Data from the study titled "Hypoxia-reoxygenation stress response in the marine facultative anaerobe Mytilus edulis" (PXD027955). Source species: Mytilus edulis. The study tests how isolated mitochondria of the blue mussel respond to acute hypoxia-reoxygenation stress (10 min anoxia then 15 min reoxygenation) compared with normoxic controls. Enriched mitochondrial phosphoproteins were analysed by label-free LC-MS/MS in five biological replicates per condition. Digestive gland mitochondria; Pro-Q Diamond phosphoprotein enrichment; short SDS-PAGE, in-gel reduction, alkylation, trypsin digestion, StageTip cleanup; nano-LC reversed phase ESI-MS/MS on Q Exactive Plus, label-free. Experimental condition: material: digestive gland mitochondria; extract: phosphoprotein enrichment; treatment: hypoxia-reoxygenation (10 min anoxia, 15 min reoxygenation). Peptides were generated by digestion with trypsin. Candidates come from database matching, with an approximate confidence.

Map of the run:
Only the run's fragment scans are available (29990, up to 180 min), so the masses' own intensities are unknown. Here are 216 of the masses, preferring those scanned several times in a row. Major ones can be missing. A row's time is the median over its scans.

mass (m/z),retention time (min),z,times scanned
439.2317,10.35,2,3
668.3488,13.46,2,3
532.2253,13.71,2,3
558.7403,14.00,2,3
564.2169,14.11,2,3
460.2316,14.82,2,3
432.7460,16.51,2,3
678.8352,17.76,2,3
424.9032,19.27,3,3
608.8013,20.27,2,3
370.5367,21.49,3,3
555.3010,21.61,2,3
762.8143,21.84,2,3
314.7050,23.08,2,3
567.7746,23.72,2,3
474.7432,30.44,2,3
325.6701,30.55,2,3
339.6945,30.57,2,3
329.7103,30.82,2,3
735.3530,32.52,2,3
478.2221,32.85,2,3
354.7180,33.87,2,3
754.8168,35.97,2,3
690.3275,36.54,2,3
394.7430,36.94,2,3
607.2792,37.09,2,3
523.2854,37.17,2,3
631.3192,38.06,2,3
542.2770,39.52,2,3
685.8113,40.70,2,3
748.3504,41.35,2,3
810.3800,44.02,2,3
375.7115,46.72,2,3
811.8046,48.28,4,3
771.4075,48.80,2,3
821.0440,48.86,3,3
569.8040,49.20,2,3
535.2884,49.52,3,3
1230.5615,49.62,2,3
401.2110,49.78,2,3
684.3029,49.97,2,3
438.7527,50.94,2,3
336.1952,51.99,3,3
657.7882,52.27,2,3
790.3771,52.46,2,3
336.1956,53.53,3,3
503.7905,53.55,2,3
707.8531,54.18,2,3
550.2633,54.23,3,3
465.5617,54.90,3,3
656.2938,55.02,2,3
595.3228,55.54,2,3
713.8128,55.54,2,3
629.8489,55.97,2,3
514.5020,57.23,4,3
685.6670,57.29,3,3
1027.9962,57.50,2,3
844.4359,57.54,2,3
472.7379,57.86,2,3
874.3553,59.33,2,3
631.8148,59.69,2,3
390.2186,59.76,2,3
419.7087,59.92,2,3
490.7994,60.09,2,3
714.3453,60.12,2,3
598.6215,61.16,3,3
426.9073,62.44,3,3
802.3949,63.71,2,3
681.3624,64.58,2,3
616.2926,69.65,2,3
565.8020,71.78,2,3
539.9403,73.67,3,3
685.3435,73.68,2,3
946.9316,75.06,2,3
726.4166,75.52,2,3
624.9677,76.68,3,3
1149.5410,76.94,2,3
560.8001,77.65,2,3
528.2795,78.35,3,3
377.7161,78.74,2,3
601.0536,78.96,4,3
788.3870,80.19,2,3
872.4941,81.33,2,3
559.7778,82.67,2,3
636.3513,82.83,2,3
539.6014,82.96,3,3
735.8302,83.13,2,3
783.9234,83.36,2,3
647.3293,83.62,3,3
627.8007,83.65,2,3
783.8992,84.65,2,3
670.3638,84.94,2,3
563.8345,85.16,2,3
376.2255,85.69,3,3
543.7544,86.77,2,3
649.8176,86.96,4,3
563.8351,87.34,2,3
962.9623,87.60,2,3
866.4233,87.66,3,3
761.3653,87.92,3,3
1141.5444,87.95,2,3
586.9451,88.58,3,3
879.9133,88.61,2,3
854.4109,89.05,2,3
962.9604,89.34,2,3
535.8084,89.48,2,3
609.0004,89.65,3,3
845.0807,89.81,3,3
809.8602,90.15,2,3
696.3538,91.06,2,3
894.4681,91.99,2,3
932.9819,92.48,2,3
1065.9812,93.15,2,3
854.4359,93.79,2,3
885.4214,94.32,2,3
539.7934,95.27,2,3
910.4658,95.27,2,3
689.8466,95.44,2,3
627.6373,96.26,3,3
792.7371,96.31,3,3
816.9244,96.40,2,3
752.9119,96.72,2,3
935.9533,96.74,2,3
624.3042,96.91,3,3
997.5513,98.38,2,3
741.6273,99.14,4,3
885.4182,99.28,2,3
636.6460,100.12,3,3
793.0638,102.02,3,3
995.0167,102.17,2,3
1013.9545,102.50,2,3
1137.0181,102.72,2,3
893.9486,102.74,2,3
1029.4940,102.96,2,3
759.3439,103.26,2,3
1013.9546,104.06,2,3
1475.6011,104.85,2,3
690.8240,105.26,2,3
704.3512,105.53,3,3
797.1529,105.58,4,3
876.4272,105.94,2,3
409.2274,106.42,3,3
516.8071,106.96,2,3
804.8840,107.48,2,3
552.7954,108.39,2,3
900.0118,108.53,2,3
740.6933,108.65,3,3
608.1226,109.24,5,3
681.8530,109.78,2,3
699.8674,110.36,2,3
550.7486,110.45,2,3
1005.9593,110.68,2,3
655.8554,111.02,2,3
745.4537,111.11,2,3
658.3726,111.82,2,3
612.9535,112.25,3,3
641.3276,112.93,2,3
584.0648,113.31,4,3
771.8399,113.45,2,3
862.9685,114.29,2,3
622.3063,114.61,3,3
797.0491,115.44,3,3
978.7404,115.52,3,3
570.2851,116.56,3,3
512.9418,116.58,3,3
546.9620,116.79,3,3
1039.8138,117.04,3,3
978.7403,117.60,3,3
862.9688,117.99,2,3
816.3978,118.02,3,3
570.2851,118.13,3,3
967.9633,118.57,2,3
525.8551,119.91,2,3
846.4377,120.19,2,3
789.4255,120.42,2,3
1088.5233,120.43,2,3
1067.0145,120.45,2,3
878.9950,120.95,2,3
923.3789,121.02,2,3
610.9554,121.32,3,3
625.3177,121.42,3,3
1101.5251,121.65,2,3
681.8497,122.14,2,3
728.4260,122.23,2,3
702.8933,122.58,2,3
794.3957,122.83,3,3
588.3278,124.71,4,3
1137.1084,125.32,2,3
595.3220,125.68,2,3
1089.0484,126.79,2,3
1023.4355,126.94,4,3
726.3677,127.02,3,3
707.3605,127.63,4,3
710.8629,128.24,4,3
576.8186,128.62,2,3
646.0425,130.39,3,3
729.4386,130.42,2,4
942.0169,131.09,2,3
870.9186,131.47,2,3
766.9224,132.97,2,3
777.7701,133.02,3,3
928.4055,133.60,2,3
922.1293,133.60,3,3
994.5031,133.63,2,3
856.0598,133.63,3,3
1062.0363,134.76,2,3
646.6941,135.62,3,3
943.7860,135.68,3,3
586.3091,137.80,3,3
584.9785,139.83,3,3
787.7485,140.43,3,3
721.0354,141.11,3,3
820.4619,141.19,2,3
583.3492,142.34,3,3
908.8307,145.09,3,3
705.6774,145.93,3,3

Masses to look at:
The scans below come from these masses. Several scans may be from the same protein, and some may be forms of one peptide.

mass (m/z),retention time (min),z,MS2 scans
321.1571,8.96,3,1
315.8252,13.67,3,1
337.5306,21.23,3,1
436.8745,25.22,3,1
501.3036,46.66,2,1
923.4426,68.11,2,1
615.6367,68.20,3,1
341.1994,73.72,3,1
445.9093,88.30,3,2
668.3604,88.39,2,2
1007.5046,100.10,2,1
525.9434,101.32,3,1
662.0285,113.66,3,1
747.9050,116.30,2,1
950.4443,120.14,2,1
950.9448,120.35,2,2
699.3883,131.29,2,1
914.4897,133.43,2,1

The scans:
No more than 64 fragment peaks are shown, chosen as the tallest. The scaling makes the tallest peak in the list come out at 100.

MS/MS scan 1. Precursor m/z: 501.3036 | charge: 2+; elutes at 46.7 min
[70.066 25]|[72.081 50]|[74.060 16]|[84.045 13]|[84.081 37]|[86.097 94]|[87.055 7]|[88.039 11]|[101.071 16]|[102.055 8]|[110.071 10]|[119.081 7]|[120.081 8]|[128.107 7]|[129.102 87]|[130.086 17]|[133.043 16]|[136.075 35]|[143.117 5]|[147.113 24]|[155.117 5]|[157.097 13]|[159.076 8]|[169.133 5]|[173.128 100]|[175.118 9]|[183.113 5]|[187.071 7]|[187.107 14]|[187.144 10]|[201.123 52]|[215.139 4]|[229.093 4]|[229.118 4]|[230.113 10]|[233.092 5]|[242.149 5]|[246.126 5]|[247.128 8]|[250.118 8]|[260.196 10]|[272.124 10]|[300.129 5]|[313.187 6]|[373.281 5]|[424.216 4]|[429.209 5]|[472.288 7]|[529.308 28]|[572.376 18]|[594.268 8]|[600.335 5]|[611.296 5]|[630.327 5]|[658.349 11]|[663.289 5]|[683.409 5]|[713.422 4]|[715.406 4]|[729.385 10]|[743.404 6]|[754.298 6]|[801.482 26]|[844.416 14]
Explained peaks: 72.08 imm. V | 74.06 a1 | 84.05 imm. Q-NH3 | 84.08 imm. K-NH3 | 86.10 imm. L/I | 101.07 imm. Q | 129.10 y1-H2O | 130.09 y1-NH3 | 147.11 y1 | 173.13 a2 | 183.11 b2-H2O | 201.12 b2 | 230.11 internal TQ | 242.15 internal GAL | 260.20 y2 | 313.19 internal AGAL | 373.28 y3 | 572.38 y6 | 683.41 y7-NH3 | 801.48 y8
Best hit: TVTQAGALLK
Confidence in the match: 99%
Runners-up: none

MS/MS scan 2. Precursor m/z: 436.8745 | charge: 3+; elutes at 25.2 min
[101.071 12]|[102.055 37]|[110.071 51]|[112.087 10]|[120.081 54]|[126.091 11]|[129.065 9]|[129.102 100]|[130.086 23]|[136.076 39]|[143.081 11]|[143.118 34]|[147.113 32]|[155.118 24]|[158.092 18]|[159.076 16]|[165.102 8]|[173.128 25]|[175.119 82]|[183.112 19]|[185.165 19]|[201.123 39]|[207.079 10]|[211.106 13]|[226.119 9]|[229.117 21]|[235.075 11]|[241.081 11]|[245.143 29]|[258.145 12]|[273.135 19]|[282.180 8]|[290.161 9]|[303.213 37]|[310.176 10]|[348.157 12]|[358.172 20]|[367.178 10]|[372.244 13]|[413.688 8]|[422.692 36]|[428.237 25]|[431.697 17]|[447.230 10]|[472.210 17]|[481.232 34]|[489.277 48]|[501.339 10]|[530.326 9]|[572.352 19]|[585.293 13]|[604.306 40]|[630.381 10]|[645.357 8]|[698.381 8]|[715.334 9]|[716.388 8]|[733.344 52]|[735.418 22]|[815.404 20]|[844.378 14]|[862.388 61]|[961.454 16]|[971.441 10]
Explained peaks: 102.06 imm. E | 112.09 imm. R-NH3 | 158.09 y1-NH3 | 175.12 y1 | 207.08 a2 | 235.08 b2 | 245.14 y4²⁺ | 303.21 y2 | 348.16 b3 | 358.17 y6-H2O²⁺ | 367.18 y6²⁺ | 422.69 y7-H2O²⁺ | 431.70 y7²⁺ | 447.23 b4 | 481.23 y8²⁺ | 489.28 y4 | 604.31 y5 | 715.33 y6-H2O | 733.34 y6 | 844.38 y7-H2O | 862.39 y7 | 961.45 y8
Best hit: M(+15.99)SLVEEDGEKR
Confidence in the match: 99%
Runners-up: none

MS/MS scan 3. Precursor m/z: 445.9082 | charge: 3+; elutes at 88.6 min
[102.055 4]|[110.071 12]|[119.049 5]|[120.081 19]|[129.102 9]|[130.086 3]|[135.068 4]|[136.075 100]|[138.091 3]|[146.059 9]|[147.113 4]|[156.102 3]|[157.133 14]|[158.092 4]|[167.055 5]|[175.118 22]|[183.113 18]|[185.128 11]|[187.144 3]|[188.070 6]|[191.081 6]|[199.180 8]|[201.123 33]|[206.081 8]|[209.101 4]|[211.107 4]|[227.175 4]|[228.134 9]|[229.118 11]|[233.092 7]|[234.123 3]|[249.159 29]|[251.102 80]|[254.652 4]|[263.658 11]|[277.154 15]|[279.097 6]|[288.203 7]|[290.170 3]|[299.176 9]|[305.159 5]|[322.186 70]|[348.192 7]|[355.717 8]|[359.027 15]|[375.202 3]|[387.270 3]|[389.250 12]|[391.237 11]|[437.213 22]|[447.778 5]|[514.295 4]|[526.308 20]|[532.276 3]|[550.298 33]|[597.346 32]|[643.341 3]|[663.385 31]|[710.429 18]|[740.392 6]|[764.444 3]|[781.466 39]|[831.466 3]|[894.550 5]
Explained peaks: 110.07 imm. H | 136.08 imm. Y | 157.13 internal LA-CO | 158.09 y1-NH3 | 175.12 y1 | 185.13 internal LA | 209.10 internal AH | 249.16 internal YL-CO | 251.10 a2 | 254.65 y4-H2O²⁺ | 263.66 y4²⁺ | 277.15 internal YL | 279.10 b2 | 288.20 y2 | 290.17 y5-H2O²⁺ | 299.18 y5²⁺ | 322.19 internal LAH | 348.19 internal YLA | 355.72 y6²⁺ | 389.25 y3 | 391.24 y7²⁺ | 447.78 y8²⁺ | 526.31 y4 | 597.35 y5 | 710.43 y6 | 764.44 y7-NH3 | 781.47 y7 | 894.55 y8
Best hit: DYYLALAHTIR
Confidence in the match: 99%
Runners-up: none

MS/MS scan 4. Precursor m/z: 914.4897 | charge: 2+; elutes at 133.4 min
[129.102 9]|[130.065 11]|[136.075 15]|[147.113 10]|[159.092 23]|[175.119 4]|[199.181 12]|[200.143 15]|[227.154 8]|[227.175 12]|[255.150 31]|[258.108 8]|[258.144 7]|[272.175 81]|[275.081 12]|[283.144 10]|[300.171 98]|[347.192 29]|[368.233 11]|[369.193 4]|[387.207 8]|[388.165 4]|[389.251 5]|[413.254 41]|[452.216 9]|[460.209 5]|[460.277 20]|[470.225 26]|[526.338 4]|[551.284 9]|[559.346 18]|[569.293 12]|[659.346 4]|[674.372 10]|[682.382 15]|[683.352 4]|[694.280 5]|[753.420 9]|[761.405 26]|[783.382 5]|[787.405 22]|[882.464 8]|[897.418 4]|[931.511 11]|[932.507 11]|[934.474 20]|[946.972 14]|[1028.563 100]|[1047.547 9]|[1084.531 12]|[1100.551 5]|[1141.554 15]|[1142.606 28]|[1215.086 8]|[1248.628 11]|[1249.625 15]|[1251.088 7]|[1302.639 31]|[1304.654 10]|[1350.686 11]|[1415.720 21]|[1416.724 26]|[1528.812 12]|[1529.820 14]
Explained peaks: 129.10 y1-H2O | 147.11 y1 | 159.09 imm. W | 199.18 internal LL-CO | 227.18 internal LL | 258.14 y2-H2O | 272.18 a2 | 275.08 internal C(+57.02)N | 300.17 b2 | 347.19 y3 | 387.21 internal LLC(+57.02) | 388.17 internal LC(+57.02)N | 413.25 b3 | 460.28 y4 | 470.23 internal PGLSD | 526.34 b4 | 559.35 y5 | 569.29 internal PGLSDV | 674.37 y6 | 761.41 y7 | 783.38 b6-NH3 | 931.51 y9 | 932.51 y9 M+1 | 1028.56 y10 | 1142.61 y11 | 1302.64 y12 | 1350.69 b12-H2O | 1415.72 y13 | 1416.72 y13 M+1 | 1528.81 y14 | 1529.82 y14 M+1
Best hit: WLLLC(+57.02)NPGLSDVIAEK
Confidence in the match: 99%
Runners-up: none

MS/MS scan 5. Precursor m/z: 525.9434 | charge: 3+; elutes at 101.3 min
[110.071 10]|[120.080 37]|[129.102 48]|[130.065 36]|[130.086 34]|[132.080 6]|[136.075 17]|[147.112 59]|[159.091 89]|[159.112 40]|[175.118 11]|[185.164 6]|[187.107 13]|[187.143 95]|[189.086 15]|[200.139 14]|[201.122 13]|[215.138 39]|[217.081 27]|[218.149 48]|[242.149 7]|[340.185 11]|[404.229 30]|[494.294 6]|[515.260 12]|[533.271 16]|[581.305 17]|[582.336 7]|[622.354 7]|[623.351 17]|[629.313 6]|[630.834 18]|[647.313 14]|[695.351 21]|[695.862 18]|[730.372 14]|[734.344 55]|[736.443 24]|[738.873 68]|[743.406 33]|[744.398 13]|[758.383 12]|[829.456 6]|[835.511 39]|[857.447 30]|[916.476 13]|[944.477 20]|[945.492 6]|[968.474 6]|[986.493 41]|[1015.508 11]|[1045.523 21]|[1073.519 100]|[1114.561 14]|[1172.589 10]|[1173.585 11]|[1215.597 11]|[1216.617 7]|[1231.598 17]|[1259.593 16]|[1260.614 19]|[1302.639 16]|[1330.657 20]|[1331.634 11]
Explained peaks: 120.08 imm. F | 129.10 y1-H2O | 130.09 y1-NH3 | 147.11 y1 | 159.09 imm. W | 159.11 a2 | 187.11 b2 | 200.14 y2-H2O | 201.12 y2-NH3 | 218.15 y2 | 340.19 internal PLE | 404.23 y3 | 515.26 y4-H2O | 533.27 y4 | 581.31 y9²⁺ | 630.83 y10²⁺ | 738.87 y12²⁺ | 743.41 y6 | 1172.59 b10 | 1173.59 b10 M+1
Best hit: VSEVFRDPLEWAK
Confidence in the match: 99%
Runners-up: none

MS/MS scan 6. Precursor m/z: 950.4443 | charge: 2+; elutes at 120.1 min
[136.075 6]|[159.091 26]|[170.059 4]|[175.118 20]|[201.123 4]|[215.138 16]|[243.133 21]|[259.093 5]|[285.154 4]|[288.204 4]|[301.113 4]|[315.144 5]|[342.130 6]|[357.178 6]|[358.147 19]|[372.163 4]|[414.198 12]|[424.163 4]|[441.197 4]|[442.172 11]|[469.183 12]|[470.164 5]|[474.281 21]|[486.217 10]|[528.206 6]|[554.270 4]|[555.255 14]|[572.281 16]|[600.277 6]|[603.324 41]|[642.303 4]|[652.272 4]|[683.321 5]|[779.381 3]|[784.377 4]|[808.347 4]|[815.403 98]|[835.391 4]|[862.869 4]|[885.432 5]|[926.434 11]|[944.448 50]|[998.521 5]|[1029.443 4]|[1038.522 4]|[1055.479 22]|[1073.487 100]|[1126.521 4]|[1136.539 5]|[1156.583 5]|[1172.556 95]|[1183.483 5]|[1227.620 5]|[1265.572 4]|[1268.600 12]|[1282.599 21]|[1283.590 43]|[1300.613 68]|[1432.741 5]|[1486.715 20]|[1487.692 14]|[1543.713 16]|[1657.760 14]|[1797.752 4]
Explained peaks: 159.09 imm. W | 175.12 y1 | 215.14 a2 | 243.13 b2 | 259.09 internal EE | 288.20 y2 | 301.11 internal ENG | 315.14 internal WQ | 342.13 internal EPD | 357.18 b3 | 358.15 internal NGW | 372.16 internal GWQ | 414.20 b4 | 474.28 y3 | 486.22 internal QVEE | 528.21 internal PDEW | 572.28 a5 | 600.28 b5 | 603.32 y4 | 642.30 y10-NH3²⁺ | 815.40 y6 | 926.43 y7-H2O | 944.45 y7 | 1055.48 y8-H2O | 1073.49 y8 | 1172.56 y9 | 1282.60 y10-H2O | 1283.59 y10-NH3 | 1300.61 y10 | 1543.71 y12 | 1657.76 y13
Best hit: IENGWQVEEPDEWLR
Confidence in the match: 99%
Runners-up: none

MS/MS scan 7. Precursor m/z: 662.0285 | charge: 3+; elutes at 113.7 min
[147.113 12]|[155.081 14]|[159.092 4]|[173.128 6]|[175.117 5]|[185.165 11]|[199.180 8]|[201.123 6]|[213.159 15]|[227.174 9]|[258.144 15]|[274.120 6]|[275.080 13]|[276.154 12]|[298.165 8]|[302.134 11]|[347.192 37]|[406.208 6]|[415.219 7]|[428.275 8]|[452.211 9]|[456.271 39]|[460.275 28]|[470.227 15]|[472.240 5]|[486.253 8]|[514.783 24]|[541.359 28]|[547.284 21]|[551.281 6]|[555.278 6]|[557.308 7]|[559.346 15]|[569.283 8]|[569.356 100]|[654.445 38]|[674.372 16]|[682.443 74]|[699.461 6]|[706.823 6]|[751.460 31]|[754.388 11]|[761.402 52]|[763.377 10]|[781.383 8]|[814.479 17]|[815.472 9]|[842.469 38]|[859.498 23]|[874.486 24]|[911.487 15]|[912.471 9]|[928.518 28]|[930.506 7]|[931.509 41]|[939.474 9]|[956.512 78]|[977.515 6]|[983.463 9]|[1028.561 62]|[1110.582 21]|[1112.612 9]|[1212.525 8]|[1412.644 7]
Against scan 4, the neutral mass is about 156.10 Da heavier. Recurring here: that scan's y1, y3, y4, y5, y6, y7, y9 and y10. Shifted by that mass: that scan's b2 to 456.27 (b3 here), b3 to 569.36 (b4 here), b4 to 682.44 (b5 here).
Explained peaks: 147.11 y1 | 155.08 internal PG | 159.09 imm. W | 173.13 internal LS-CO | 185.17 internal VI-CO | 199.18 internal LL-CO | 201.12 internal LS | 213.16 internal VI | 227.17 internal LL | 258.14 y2-H2O | 274.12 internal LC(+57.02) | 275.08 internal C(+57.02)N | 276.15 y2 | 302.13 internal SDV | 347.19 y3 | 415.22 internal LSDV | 428.28 a3 | 456.27 b3 | 460.28 y4 | 470.23 internal PGLSD | 514.78 y10²⁺ | 541.36 a4 | 547.28 b9-NH3²⁺ | 559.35 y5 | 569.36 b4 | 654.45 a5 | 674.37 y6 | 682.44 b5 | 754.39 b13-NH3²⁺ | 761.40 y7 | 814.48 a6 | 842.47 b6 | 874.49 y8 | 928.52 a7 | 931.51 y9 | 956.51 b7 | 1028.56 y10 | 1110.58 b9
Best hit: RWLLLC(+57.02)NPGLSDVIAEK
Confidence in the match: 99%
Runners-up: none

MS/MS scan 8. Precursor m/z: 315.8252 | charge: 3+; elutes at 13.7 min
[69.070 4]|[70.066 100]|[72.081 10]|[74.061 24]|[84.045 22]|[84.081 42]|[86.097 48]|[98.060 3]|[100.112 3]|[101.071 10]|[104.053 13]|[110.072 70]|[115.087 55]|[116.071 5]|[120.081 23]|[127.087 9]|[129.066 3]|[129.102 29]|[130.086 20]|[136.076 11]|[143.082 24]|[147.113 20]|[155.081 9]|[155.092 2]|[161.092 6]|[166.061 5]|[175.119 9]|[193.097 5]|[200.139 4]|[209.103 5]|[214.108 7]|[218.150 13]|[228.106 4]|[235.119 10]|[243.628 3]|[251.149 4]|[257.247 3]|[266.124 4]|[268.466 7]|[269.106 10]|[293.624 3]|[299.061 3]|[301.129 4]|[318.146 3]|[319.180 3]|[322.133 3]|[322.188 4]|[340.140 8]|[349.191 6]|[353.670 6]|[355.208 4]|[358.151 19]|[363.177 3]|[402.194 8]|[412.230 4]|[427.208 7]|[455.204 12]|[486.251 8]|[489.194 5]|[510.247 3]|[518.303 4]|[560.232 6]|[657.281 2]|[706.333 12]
Explained peaks: 70.07 imm. P | 74.06 y1²⁺ | 84.08 imm. K-NH3 | 104.05 imm. M | 110.07 imm. H | 115.09 a2 | 127.09 internal PG-CO | 129.10 y1-H2O | 130.09 y1-NH3 | 136.08 imm. Y | 143.08 b2 | 147.11 y1 | 155.08 internal PG | 200.14 y2-H2O | 218.15 y2 | 235.12 y4-NH3²⁺ | 243.63 y4²⁺ | 268.47 y7³⁺ | 269.11 internal HM | 301.13 internal YH | 318.15 internal PGY | 349.19 y3 | 353.67 y6²⁺ | 358.15 internal GYH | 402.19 y7²⁺ | 455.20 internal PGYH | 486.25 y4 | 489.19 internal GYHM | 657.28 internal PGYHMA | 706.33 y6
Best hit: AAPGYHMAK
Confidence in the match: 99%
Runners-up: none

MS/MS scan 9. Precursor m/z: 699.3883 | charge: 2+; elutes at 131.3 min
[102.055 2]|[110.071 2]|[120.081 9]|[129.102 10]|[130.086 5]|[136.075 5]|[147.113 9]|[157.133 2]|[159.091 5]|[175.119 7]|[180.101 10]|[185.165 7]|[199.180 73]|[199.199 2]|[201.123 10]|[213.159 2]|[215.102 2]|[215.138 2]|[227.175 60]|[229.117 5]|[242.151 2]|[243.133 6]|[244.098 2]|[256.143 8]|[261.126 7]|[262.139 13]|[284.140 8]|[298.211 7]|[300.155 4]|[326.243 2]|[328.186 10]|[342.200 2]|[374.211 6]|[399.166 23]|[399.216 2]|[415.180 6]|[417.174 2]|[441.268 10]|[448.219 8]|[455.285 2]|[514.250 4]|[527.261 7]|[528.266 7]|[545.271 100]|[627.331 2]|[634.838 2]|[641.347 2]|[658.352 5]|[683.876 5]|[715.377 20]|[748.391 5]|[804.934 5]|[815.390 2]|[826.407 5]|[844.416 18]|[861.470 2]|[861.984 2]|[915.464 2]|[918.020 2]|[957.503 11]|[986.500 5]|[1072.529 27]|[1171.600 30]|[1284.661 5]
Explained peaks: 102.06 imm. E | 129.10 y1-H2O | 130.09 y1-NH3 | 147.11 y1 | 159.09 imm. W | 185.17 internal LV-CO | 199.18 a2 | 201.12 internal DI-CO | 213.16 internal LV | 215.10 internal VD | 215.14 internal IE-CO | 227.18 b2 | 229.12 internal DI | 243.13 internal IE | 256.14 internal PW-CO | 262.14 y2 | 284.14 internal PW | 300.16 internal IEG | 326.24 b3 | 328.19 internal LVD | 399.17 internal PWD | 415.18 internal DIEG | 441.27 b4 | 448.22 y3 | 527.26 y4-H2O | 545.27 y4 | 658.35 y5 | 715.38 y6 | 826.41 y7-H2O | 844.42 y7 | 957.50 y8 | 1072.53 y9 | 1171.60 y10
Best hit: ILVDIEGLPWDK
Confidence in the match: 99%
Runners-up: none

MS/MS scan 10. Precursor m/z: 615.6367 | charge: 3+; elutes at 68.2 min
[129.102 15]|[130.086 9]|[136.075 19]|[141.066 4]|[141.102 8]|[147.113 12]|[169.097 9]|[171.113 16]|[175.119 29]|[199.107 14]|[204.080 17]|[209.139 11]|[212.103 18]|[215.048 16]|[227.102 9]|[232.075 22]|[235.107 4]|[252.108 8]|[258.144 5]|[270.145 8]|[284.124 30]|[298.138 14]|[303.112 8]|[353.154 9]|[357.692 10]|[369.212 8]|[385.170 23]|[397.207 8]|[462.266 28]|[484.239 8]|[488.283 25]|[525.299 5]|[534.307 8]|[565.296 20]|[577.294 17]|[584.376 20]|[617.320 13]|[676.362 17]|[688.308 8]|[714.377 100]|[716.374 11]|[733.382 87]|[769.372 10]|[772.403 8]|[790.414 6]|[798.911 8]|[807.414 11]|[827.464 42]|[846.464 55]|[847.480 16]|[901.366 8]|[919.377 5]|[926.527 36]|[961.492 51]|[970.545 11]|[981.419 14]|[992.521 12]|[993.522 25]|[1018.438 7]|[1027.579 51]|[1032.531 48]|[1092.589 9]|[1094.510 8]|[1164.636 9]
Explained peaks: 136.08 imm. Y | 175.12 y1 | 204.08 a2 | 232.08 b2 | 298.14 internal PEA | 303.11 b3 | 353.15 internal TNH | 357.69 y6²⁺ | 488.28 y4 | 617.32 y5 | 714.38 y6 | 798.91 y14-NH3²⁺ | 807.41 y14²⁺ | 827.46 y7 | 901.37 b8-H2O | 919.38 b8 | 926.53 y8 | 1018.44 b9 | 1027.58 y9 | 1164.64 y10
Best hit: AC(+57.02)AYTNHTVLPEALER
Confidence in the match: 99%
Runners-up: none

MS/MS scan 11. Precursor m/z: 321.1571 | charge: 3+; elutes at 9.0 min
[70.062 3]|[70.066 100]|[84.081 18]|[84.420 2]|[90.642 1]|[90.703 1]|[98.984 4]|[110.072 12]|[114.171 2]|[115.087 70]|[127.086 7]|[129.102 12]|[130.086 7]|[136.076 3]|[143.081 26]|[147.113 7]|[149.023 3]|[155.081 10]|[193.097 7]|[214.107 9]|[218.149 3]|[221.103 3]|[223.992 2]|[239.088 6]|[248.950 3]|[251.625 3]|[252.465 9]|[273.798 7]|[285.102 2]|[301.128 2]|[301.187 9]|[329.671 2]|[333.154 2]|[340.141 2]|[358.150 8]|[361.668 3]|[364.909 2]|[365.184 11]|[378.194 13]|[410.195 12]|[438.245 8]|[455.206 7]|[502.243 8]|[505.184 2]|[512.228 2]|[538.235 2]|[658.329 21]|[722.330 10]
Relative to scan 8, this peptide measures about 16.00 Da heavier. Recurring here: scan 8's b2, y1 and y2. Shifted by that mass, divided by the ion's charge: scan 8's y3 to 365.18, y4 to 502.24, y4²⁺ to 251.63, y6 to 722.33, y6²⁺ to 361.67.
Explained peaks: 70.07 imm. P | 84.08 imm. K-NH3 | 110.07 imm. H | 115.09 a2 | 127.09 internal PG-CO | 129.10 y1-H2O | 130.09 y1-NH3 | 136.08 imm. Y | 143.08 b2 | 147.11 y1 | 155.08 internal PG | 218.15 y2 | 251.63 y4²⁺ | 273.80 y7³⁺ | 285.10 internal HM(+15.99) | 301.13 internal YH | 301.19 y3-CH4SO | 329.67 y6-CH4SO²⁺ | 333.15 y5²⁺ | 358.15 internal GYH | 361.67 y6²⁺ | 365.18 y3 | 378.19 y7-CH4SO²⁺ | 410.20 y7²⁺ | 438.25 y4-CH4SO | 455.21 internal PGYH | 502.24 y4 | 505.18 internal GYHM(+15.99) | 658.33 y6-CH4SO | 722.33 y6
Best hit: AAPGYHM(+15.99)AK
Confidence in the match: 99%
Runners-up: none

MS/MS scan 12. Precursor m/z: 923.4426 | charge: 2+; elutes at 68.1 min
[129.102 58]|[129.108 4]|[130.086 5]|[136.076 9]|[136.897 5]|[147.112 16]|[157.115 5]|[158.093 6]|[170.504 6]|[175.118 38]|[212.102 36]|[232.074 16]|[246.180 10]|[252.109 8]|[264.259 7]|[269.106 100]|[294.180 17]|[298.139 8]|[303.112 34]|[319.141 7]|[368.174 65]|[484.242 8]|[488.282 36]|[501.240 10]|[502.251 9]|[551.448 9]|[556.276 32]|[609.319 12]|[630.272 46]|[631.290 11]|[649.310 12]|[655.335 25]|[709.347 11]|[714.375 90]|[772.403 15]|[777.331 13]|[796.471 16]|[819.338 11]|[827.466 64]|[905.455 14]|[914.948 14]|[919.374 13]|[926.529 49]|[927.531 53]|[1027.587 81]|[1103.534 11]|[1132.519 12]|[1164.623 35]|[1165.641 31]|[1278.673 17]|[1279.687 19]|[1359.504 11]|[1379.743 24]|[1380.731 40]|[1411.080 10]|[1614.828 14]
Compared with scan 10, this peptide measures about 0.98 Da heavier. Shared peaks include that scan's b3, y1, y4, y6, y7, y8, y9 and y10.
Explained peaks: 136.08 imm. Y | 158.09 y1-NH3 | 175.12 y1 | 232.07 b2 | 298.14 internal PEA | 303.11 b3 | 488.28 y4 | 714.38 y6 | 772.40 y13²⁺ | 827.47 y7 | 914.95 parent-NH3²⁺ | 926.53 y8 | 927.53 y8 M+1 | 1027.59 y9 | 1132.52 b10 | 1164.62 y10 | 1279.69 y11 | 1380.73 y12 | 1614.83 y14
Best hit: AC(+57.02)AYTN(+0.98)HTVLPEALER
Confidence in the match: 90%
Runners-up: none

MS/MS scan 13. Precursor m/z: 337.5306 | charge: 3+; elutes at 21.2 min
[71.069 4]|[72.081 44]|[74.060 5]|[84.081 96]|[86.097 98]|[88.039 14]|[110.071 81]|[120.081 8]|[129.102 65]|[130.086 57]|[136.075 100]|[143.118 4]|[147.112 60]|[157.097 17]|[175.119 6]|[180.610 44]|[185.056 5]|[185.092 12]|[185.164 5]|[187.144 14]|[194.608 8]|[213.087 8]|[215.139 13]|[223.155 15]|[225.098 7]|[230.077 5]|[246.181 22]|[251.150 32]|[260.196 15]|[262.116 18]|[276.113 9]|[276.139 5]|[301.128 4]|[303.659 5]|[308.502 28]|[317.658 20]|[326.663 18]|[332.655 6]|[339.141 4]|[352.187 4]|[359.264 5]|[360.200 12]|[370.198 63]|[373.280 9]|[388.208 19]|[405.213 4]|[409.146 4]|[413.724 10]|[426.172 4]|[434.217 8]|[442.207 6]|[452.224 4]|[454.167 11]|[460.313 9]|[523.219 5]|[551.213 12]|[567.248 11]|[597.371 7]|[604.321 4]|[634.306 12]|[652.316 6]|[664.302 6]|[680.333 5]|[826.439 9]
Explained peaks: 72.08 imm. V | 74.06 y1²⁺ | 84.08 imm. K-NH3 | 86.10 imm. L/I | 110.07 imm. H | 129.10 y1-H2O | 130.09 y1-NH3 | 136.08 imm. Y | 147.11 y1 | 187.14 internal TI-CO | 194.61 b3²⁺ | 215.14 internal TI | 223.16 a2 | 246.18 y2 | 251.15 b2 | 276.14 b4²⁺ | 301.13 internal HY | 317.66 b5-H2O²⁺ | 326.66 b5²⁺ | 359.26 y3 | 370.20 b3-H2O | 388.21 b3 | 460.31 y4 | 634.31 b5-H2O | 652.32 b5
Best hit: HLHYTIVK
Confidence in the match: 99%
Runners-up: none

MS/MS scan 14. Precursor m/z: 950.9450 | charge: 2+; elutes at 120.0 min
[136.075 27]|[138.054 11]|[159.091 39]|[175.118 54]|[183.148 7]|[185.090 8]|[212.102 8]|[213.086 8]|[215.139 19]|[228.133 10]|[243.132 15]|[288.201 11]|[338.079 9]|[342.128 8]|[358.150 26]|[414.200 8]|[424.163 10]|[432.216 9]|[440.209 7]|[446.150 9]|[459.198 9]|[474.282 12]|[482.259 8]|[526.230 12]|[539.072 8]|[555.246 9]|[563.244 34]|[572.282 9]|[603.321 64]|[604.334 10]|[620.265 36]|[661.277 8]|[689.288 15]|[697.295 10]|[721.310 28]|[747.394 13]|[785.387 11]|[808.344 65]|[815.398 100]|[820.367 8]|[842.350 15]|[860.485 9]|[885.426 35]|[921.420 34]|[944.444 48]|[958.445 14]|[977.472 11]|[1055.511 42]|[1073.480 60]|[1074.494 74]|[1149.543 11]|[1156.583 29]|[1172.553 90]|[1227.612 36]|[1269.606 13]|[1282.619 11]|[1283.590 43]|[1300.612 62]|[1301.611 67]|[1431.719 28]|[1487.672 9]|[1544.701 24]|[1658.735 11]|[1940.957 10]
Explained peaks: 159.09 imm. W | 175.12 y1 | 185.09 internal PD-CO | 213.09 internal PD | 215.14 a2 | 243.13 b2 | 288.20 y2 | 342.13 internal EPD | 358.15 internal NGW | 414.20 b4 | 474.28 y3 | 603.32 y4 | 815.40 y6 | 944.44 y7 | 1073.48 y8 | 1172.55 y9 | 1283.59 y10-H2O | 1487.67 y11 | 1544.70 y12 | 1658.74 y13
Best hit: IENGWQ(+0.98)VEEPDEWLR
Confidence in the match: 40%
Runners-up: IEN(+0.98)GWQVEEPDEWLR (prob. 30%); IENGWQVEEPDEWLR with an M+1 precursor (prob. 15%)

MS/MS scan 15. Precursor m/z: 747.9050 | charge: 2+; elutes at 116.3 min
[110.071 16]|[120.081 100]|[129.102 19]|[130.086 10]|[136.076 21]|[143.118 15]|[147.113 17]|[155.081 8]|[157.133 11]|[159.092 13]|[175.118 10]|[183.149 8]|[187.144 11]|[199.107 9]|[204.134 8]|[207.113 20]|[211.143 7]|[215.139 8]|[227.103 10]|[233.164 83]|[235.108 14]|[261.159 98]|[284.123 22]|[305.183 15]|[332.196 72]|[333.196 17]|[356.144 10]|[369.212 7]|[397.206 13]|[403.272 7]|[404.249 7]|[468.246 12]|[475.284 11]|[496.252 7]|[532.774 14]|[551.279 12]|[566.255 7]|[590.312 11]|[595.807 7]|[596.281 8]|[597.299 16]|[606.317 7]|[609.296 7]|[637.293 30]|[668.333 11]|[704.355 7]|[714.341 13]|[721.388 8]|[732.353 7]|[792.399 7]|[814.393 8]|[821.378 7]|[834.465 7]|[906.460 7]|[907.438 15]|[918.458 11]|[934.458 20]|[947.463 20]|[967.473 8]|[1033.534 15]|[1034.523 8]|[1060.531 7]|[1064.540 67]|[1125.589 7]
Explained peaks: none made
Best hit: no peptide assigned

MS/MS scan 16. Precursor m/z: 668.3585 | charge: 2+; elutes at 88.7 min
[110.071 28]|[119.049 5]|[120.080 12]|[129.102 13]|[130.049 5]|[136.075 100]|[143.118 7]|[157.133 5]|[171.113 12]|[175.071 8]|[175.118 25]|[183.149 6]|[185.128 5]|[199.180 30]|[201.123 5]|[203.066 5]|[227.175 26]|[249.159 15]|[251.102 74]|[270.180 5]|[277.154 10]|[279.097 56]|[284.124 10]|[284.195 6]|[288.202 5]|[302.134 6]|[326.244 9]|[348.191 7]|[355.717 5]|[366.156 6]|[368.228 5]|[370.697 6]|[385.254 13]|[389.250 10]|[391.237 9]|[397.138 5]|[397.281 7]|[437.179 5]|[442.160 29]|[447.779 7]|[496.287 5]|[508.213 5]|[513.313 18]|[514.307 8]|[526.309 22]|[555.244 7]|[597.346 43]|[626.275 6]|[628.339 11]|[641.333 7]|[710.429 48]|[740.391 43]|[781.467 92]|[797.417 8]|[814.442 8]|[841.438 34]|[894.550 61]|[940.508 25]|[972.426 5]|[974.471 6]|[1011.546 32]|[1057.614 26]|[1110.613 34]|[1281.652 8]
The same neutral mass as scan 3, at another charge and at about the same time. Recurring here: scan 3's y4, y5, y6, y6²⁺, y7, y7²⁺, y8 and y8²⁺.
Explained peaks: 110.07 imm. H | 136.08 imm. Y | 157.13 internal LA-CO | 175.12 y1 | 185.13 internal LA | 249.16 internal YL-CO | 251.10 a2 | 277.15 internal YL | 279.10 b2 | 288.20 y2 | 348.19 internal YLA | 355.72 y6²⁺ | 389.25 y3 | 391.24 y7²⁺ | 442.16 b3 | 447.78 y8²⁺ | 526.31 y4 | 555.24 b4 | 597.35 y5 | 626.28 b5 | 710.43 y6 | 781.47 y7 | 894.55 y8 | 1057.61 y9
Best hit: DYYLALAHTIR
Confidence in the match: 99%
Runners-up: none
Apparently also in the isolation window: LIVAVTPEEIPR, 2+, precursor 668.90. Ions: 227.18 b2 | 326.24 b3 | 385.25 y3 | 397.28 b4 | 740.39 y6 | 841.44 y7 | 940.51 y8 | 1011.55 y9 | 1110.61 y10

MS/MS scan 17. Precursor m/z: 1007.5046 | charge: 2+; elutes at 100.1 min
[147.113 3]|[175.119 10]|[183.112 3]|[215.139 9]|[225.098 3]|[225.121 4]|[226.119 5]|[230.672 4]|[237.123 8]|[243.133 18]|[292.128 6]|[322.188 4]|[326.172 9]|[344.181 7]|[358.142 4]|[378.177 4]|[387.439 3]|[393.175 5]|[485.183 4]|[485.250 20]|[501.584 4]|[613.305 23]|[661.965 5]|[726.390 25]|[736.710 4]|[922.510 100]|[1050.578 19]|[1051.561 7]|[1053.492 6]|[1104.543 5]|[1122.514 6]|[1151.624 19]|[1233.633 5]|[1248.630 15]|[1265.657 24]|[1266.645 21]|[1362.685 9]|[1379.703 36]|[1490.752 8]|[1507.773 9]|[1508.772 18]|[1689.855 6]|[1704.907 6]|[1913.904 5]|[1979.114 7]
Explained peaks: 175.12 y1 | 215.14 a2 | 225.12 b2-H2O | 226.12 internal QP | 243.13 b2 | 292.13 internal YQ | 322.19 y2 | 326.17 b3-H2O | 344.18 b3 | 393.18 internal TYQ | 485.25 y3 | 613.31 y4 | 726.39 y5 | 922.51 y7 | 1050.58 y8 | 1151.62 y9 | 1248.63 y10-NH3 | 1265.66 y10 | 1362.69 y11-NH3 | 1379.70 y11 | 1490.75 y12-NH3 | 1507.77 y12
Best hit: LETYQNNTQPVLQYFR
Confidence in the match: 99%
Runners-up: none

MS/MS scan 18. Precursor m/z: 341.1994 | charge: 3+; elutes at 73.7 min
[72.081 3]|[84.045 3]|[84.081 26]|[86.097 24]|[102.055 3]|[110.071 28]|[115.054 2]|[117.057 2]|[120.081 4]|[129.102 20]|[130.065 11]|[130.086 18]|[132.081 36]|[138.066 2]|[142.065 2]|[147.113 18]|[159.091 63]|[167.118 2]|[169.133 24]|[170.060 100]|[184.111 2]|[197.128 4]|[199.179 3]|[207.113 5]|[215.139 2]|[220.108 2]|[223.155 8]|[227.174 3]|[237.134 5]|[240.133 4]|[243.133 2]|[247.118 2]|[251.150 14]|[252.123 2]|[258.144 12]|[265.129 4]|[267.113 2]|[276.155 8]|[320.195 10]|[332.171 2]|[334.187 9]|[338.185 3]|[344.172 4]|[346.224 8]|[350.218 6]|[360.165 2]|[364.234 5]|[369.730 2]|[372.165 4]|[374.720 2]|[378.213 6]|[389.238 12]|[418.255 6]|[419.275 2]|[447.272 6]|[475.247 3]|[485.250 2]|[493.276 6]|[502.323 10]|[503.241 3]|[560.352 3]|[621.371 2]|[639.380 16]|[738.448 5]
Explained peaks: 72.08 imm. V | 84.05 imm. E-H2O | 84.08 imm. K-NH3 | 86.10 imm. L/I | 102.06 imm. E | 110.07 imm. H | 129.10 y1-H2O | 130.09 y1-NH3 | 147.11 y1 | 159.09 imm. W | 258.14 y2-H2O | 276.16 y2 | 320.20 y5²⁺ | 334.19 internal PVH | 350.22 internal VHL | 364.23 internal HLL | 369.73 y6²⁺ | 389.24 y3 | 418.26 y7²⁺ | 447.27 internal PVHL | 493.28 internal HLLE | 502.32 y4 | 560.35 internal PVHLL | 621.37 y5-H2O | 639.38 y5 | 738.45 y6
Best hit: WPVHLLEK
Confidence in the match: 99%
Runners-up: none

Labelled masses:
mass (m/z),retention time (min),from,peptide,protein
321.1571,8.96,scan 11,AAPGYHM(+15.99)AK,"Alpha-1,4 glucan phosphorylase (A0A8S3PZL0)"
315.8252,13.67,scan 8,AAPGYHMAK,"Alpha-1,4 glucan phosphorylase (A0A8S3PZL0)"
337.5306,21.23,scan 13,HLHYTIVK,"Alpha-1,4 glucan phosphorylase (A0A8S3PZL0)"
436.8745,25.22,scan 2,M(+15.99)SLVEEDGEKR,"Alpha-1,4 glucan phosphorylase (A0A8S3PZL0)"
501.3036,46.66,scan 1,TVTQAGALLK,"GTP:AMP phosphotransferase, mitochondrial (A0A8S3TQ79)"
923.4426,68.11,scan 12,AC(+57.02)AYTN(+0.98)HTVLPEALER,"Alpha-1,4 glucan phosphorylase (A0A8S3PZL0)"
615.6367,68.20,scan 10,AC(+57.02)AYTNHTVLPEALER,"Alpha-1,4 glucan phosphorylase (A0A8S3PZL0)"
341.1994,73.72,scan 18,WPVHLLEK,"Alpha-1,4 glucan phosphorylase (A0A8S3PZL0)"
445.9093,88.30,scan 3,DYYLALAHTIR,"Alpha-1,4 glucan phosphorylase (A0A8S3PZL0)"
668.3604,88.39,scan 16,DYYLALAHTIR,"Alpha-1,4 glucan phosphorylase (A0A8S3PZL0)"
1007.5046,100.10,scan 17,LETYQNNTQPVLQYFR,"GTP:AMP phosphotransferase, mitochondrial (A0A8S3TQ79)"
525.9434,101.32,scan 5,VSEVFRDPLEWAK,"Alpha-1,4 glucan phosphorylase (A0A8S3PZL0)"
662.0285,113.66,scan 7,RWLLLC(+57.02)NPGLSDVIAEK,"Alpha-1,4 glucan phosphorylase (A0A8S3PZL0)"
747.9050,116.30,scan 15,unknown,-
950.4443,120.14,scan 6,IENGWQVEEPDEWLR,"Alpha-1,4 glucan phosphorylase (A0A8S3PZL0)"
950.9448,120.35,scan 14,IENGWQ(+0.98)VEEPDEWLR (modification uncertain),"Alpha-1,4 glucan phosphorylase (A0A8S3PZL0)"
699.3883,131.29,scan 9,ILVDIEGLPWDK,"Alpha-1,4 glucan phosphorylase (A0A8S3PZL0)"
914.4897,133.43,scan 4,WLLLC(+57.02)NPGLSDVIAEK,"Alpha-1,4 glucan phosphorylase (A0A8S3PZL0)"

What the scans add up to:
- Scans 1 and 17: 2 peptides of GTP:AMP phosphotransferase, mitochondrial (MEDL_46075, A0A8S3TQ79). These scans cover residues 83-92 and 161-176 of its 214 residues.
- Scans 2, 3, 4, 5, 6, 7, 8, 9, 10, 11, 12, 13, 14, 16 and 18: 11 peptides of Alpha-1,4 glucan phosphorylase (MEDL_3812, A0A8S3PZL0). These scans cover residues 36-43, 52-62, 172-186, 343-354, 362-385, 419-429, 481-497, 600-608 and 778-790 of its 844 residues.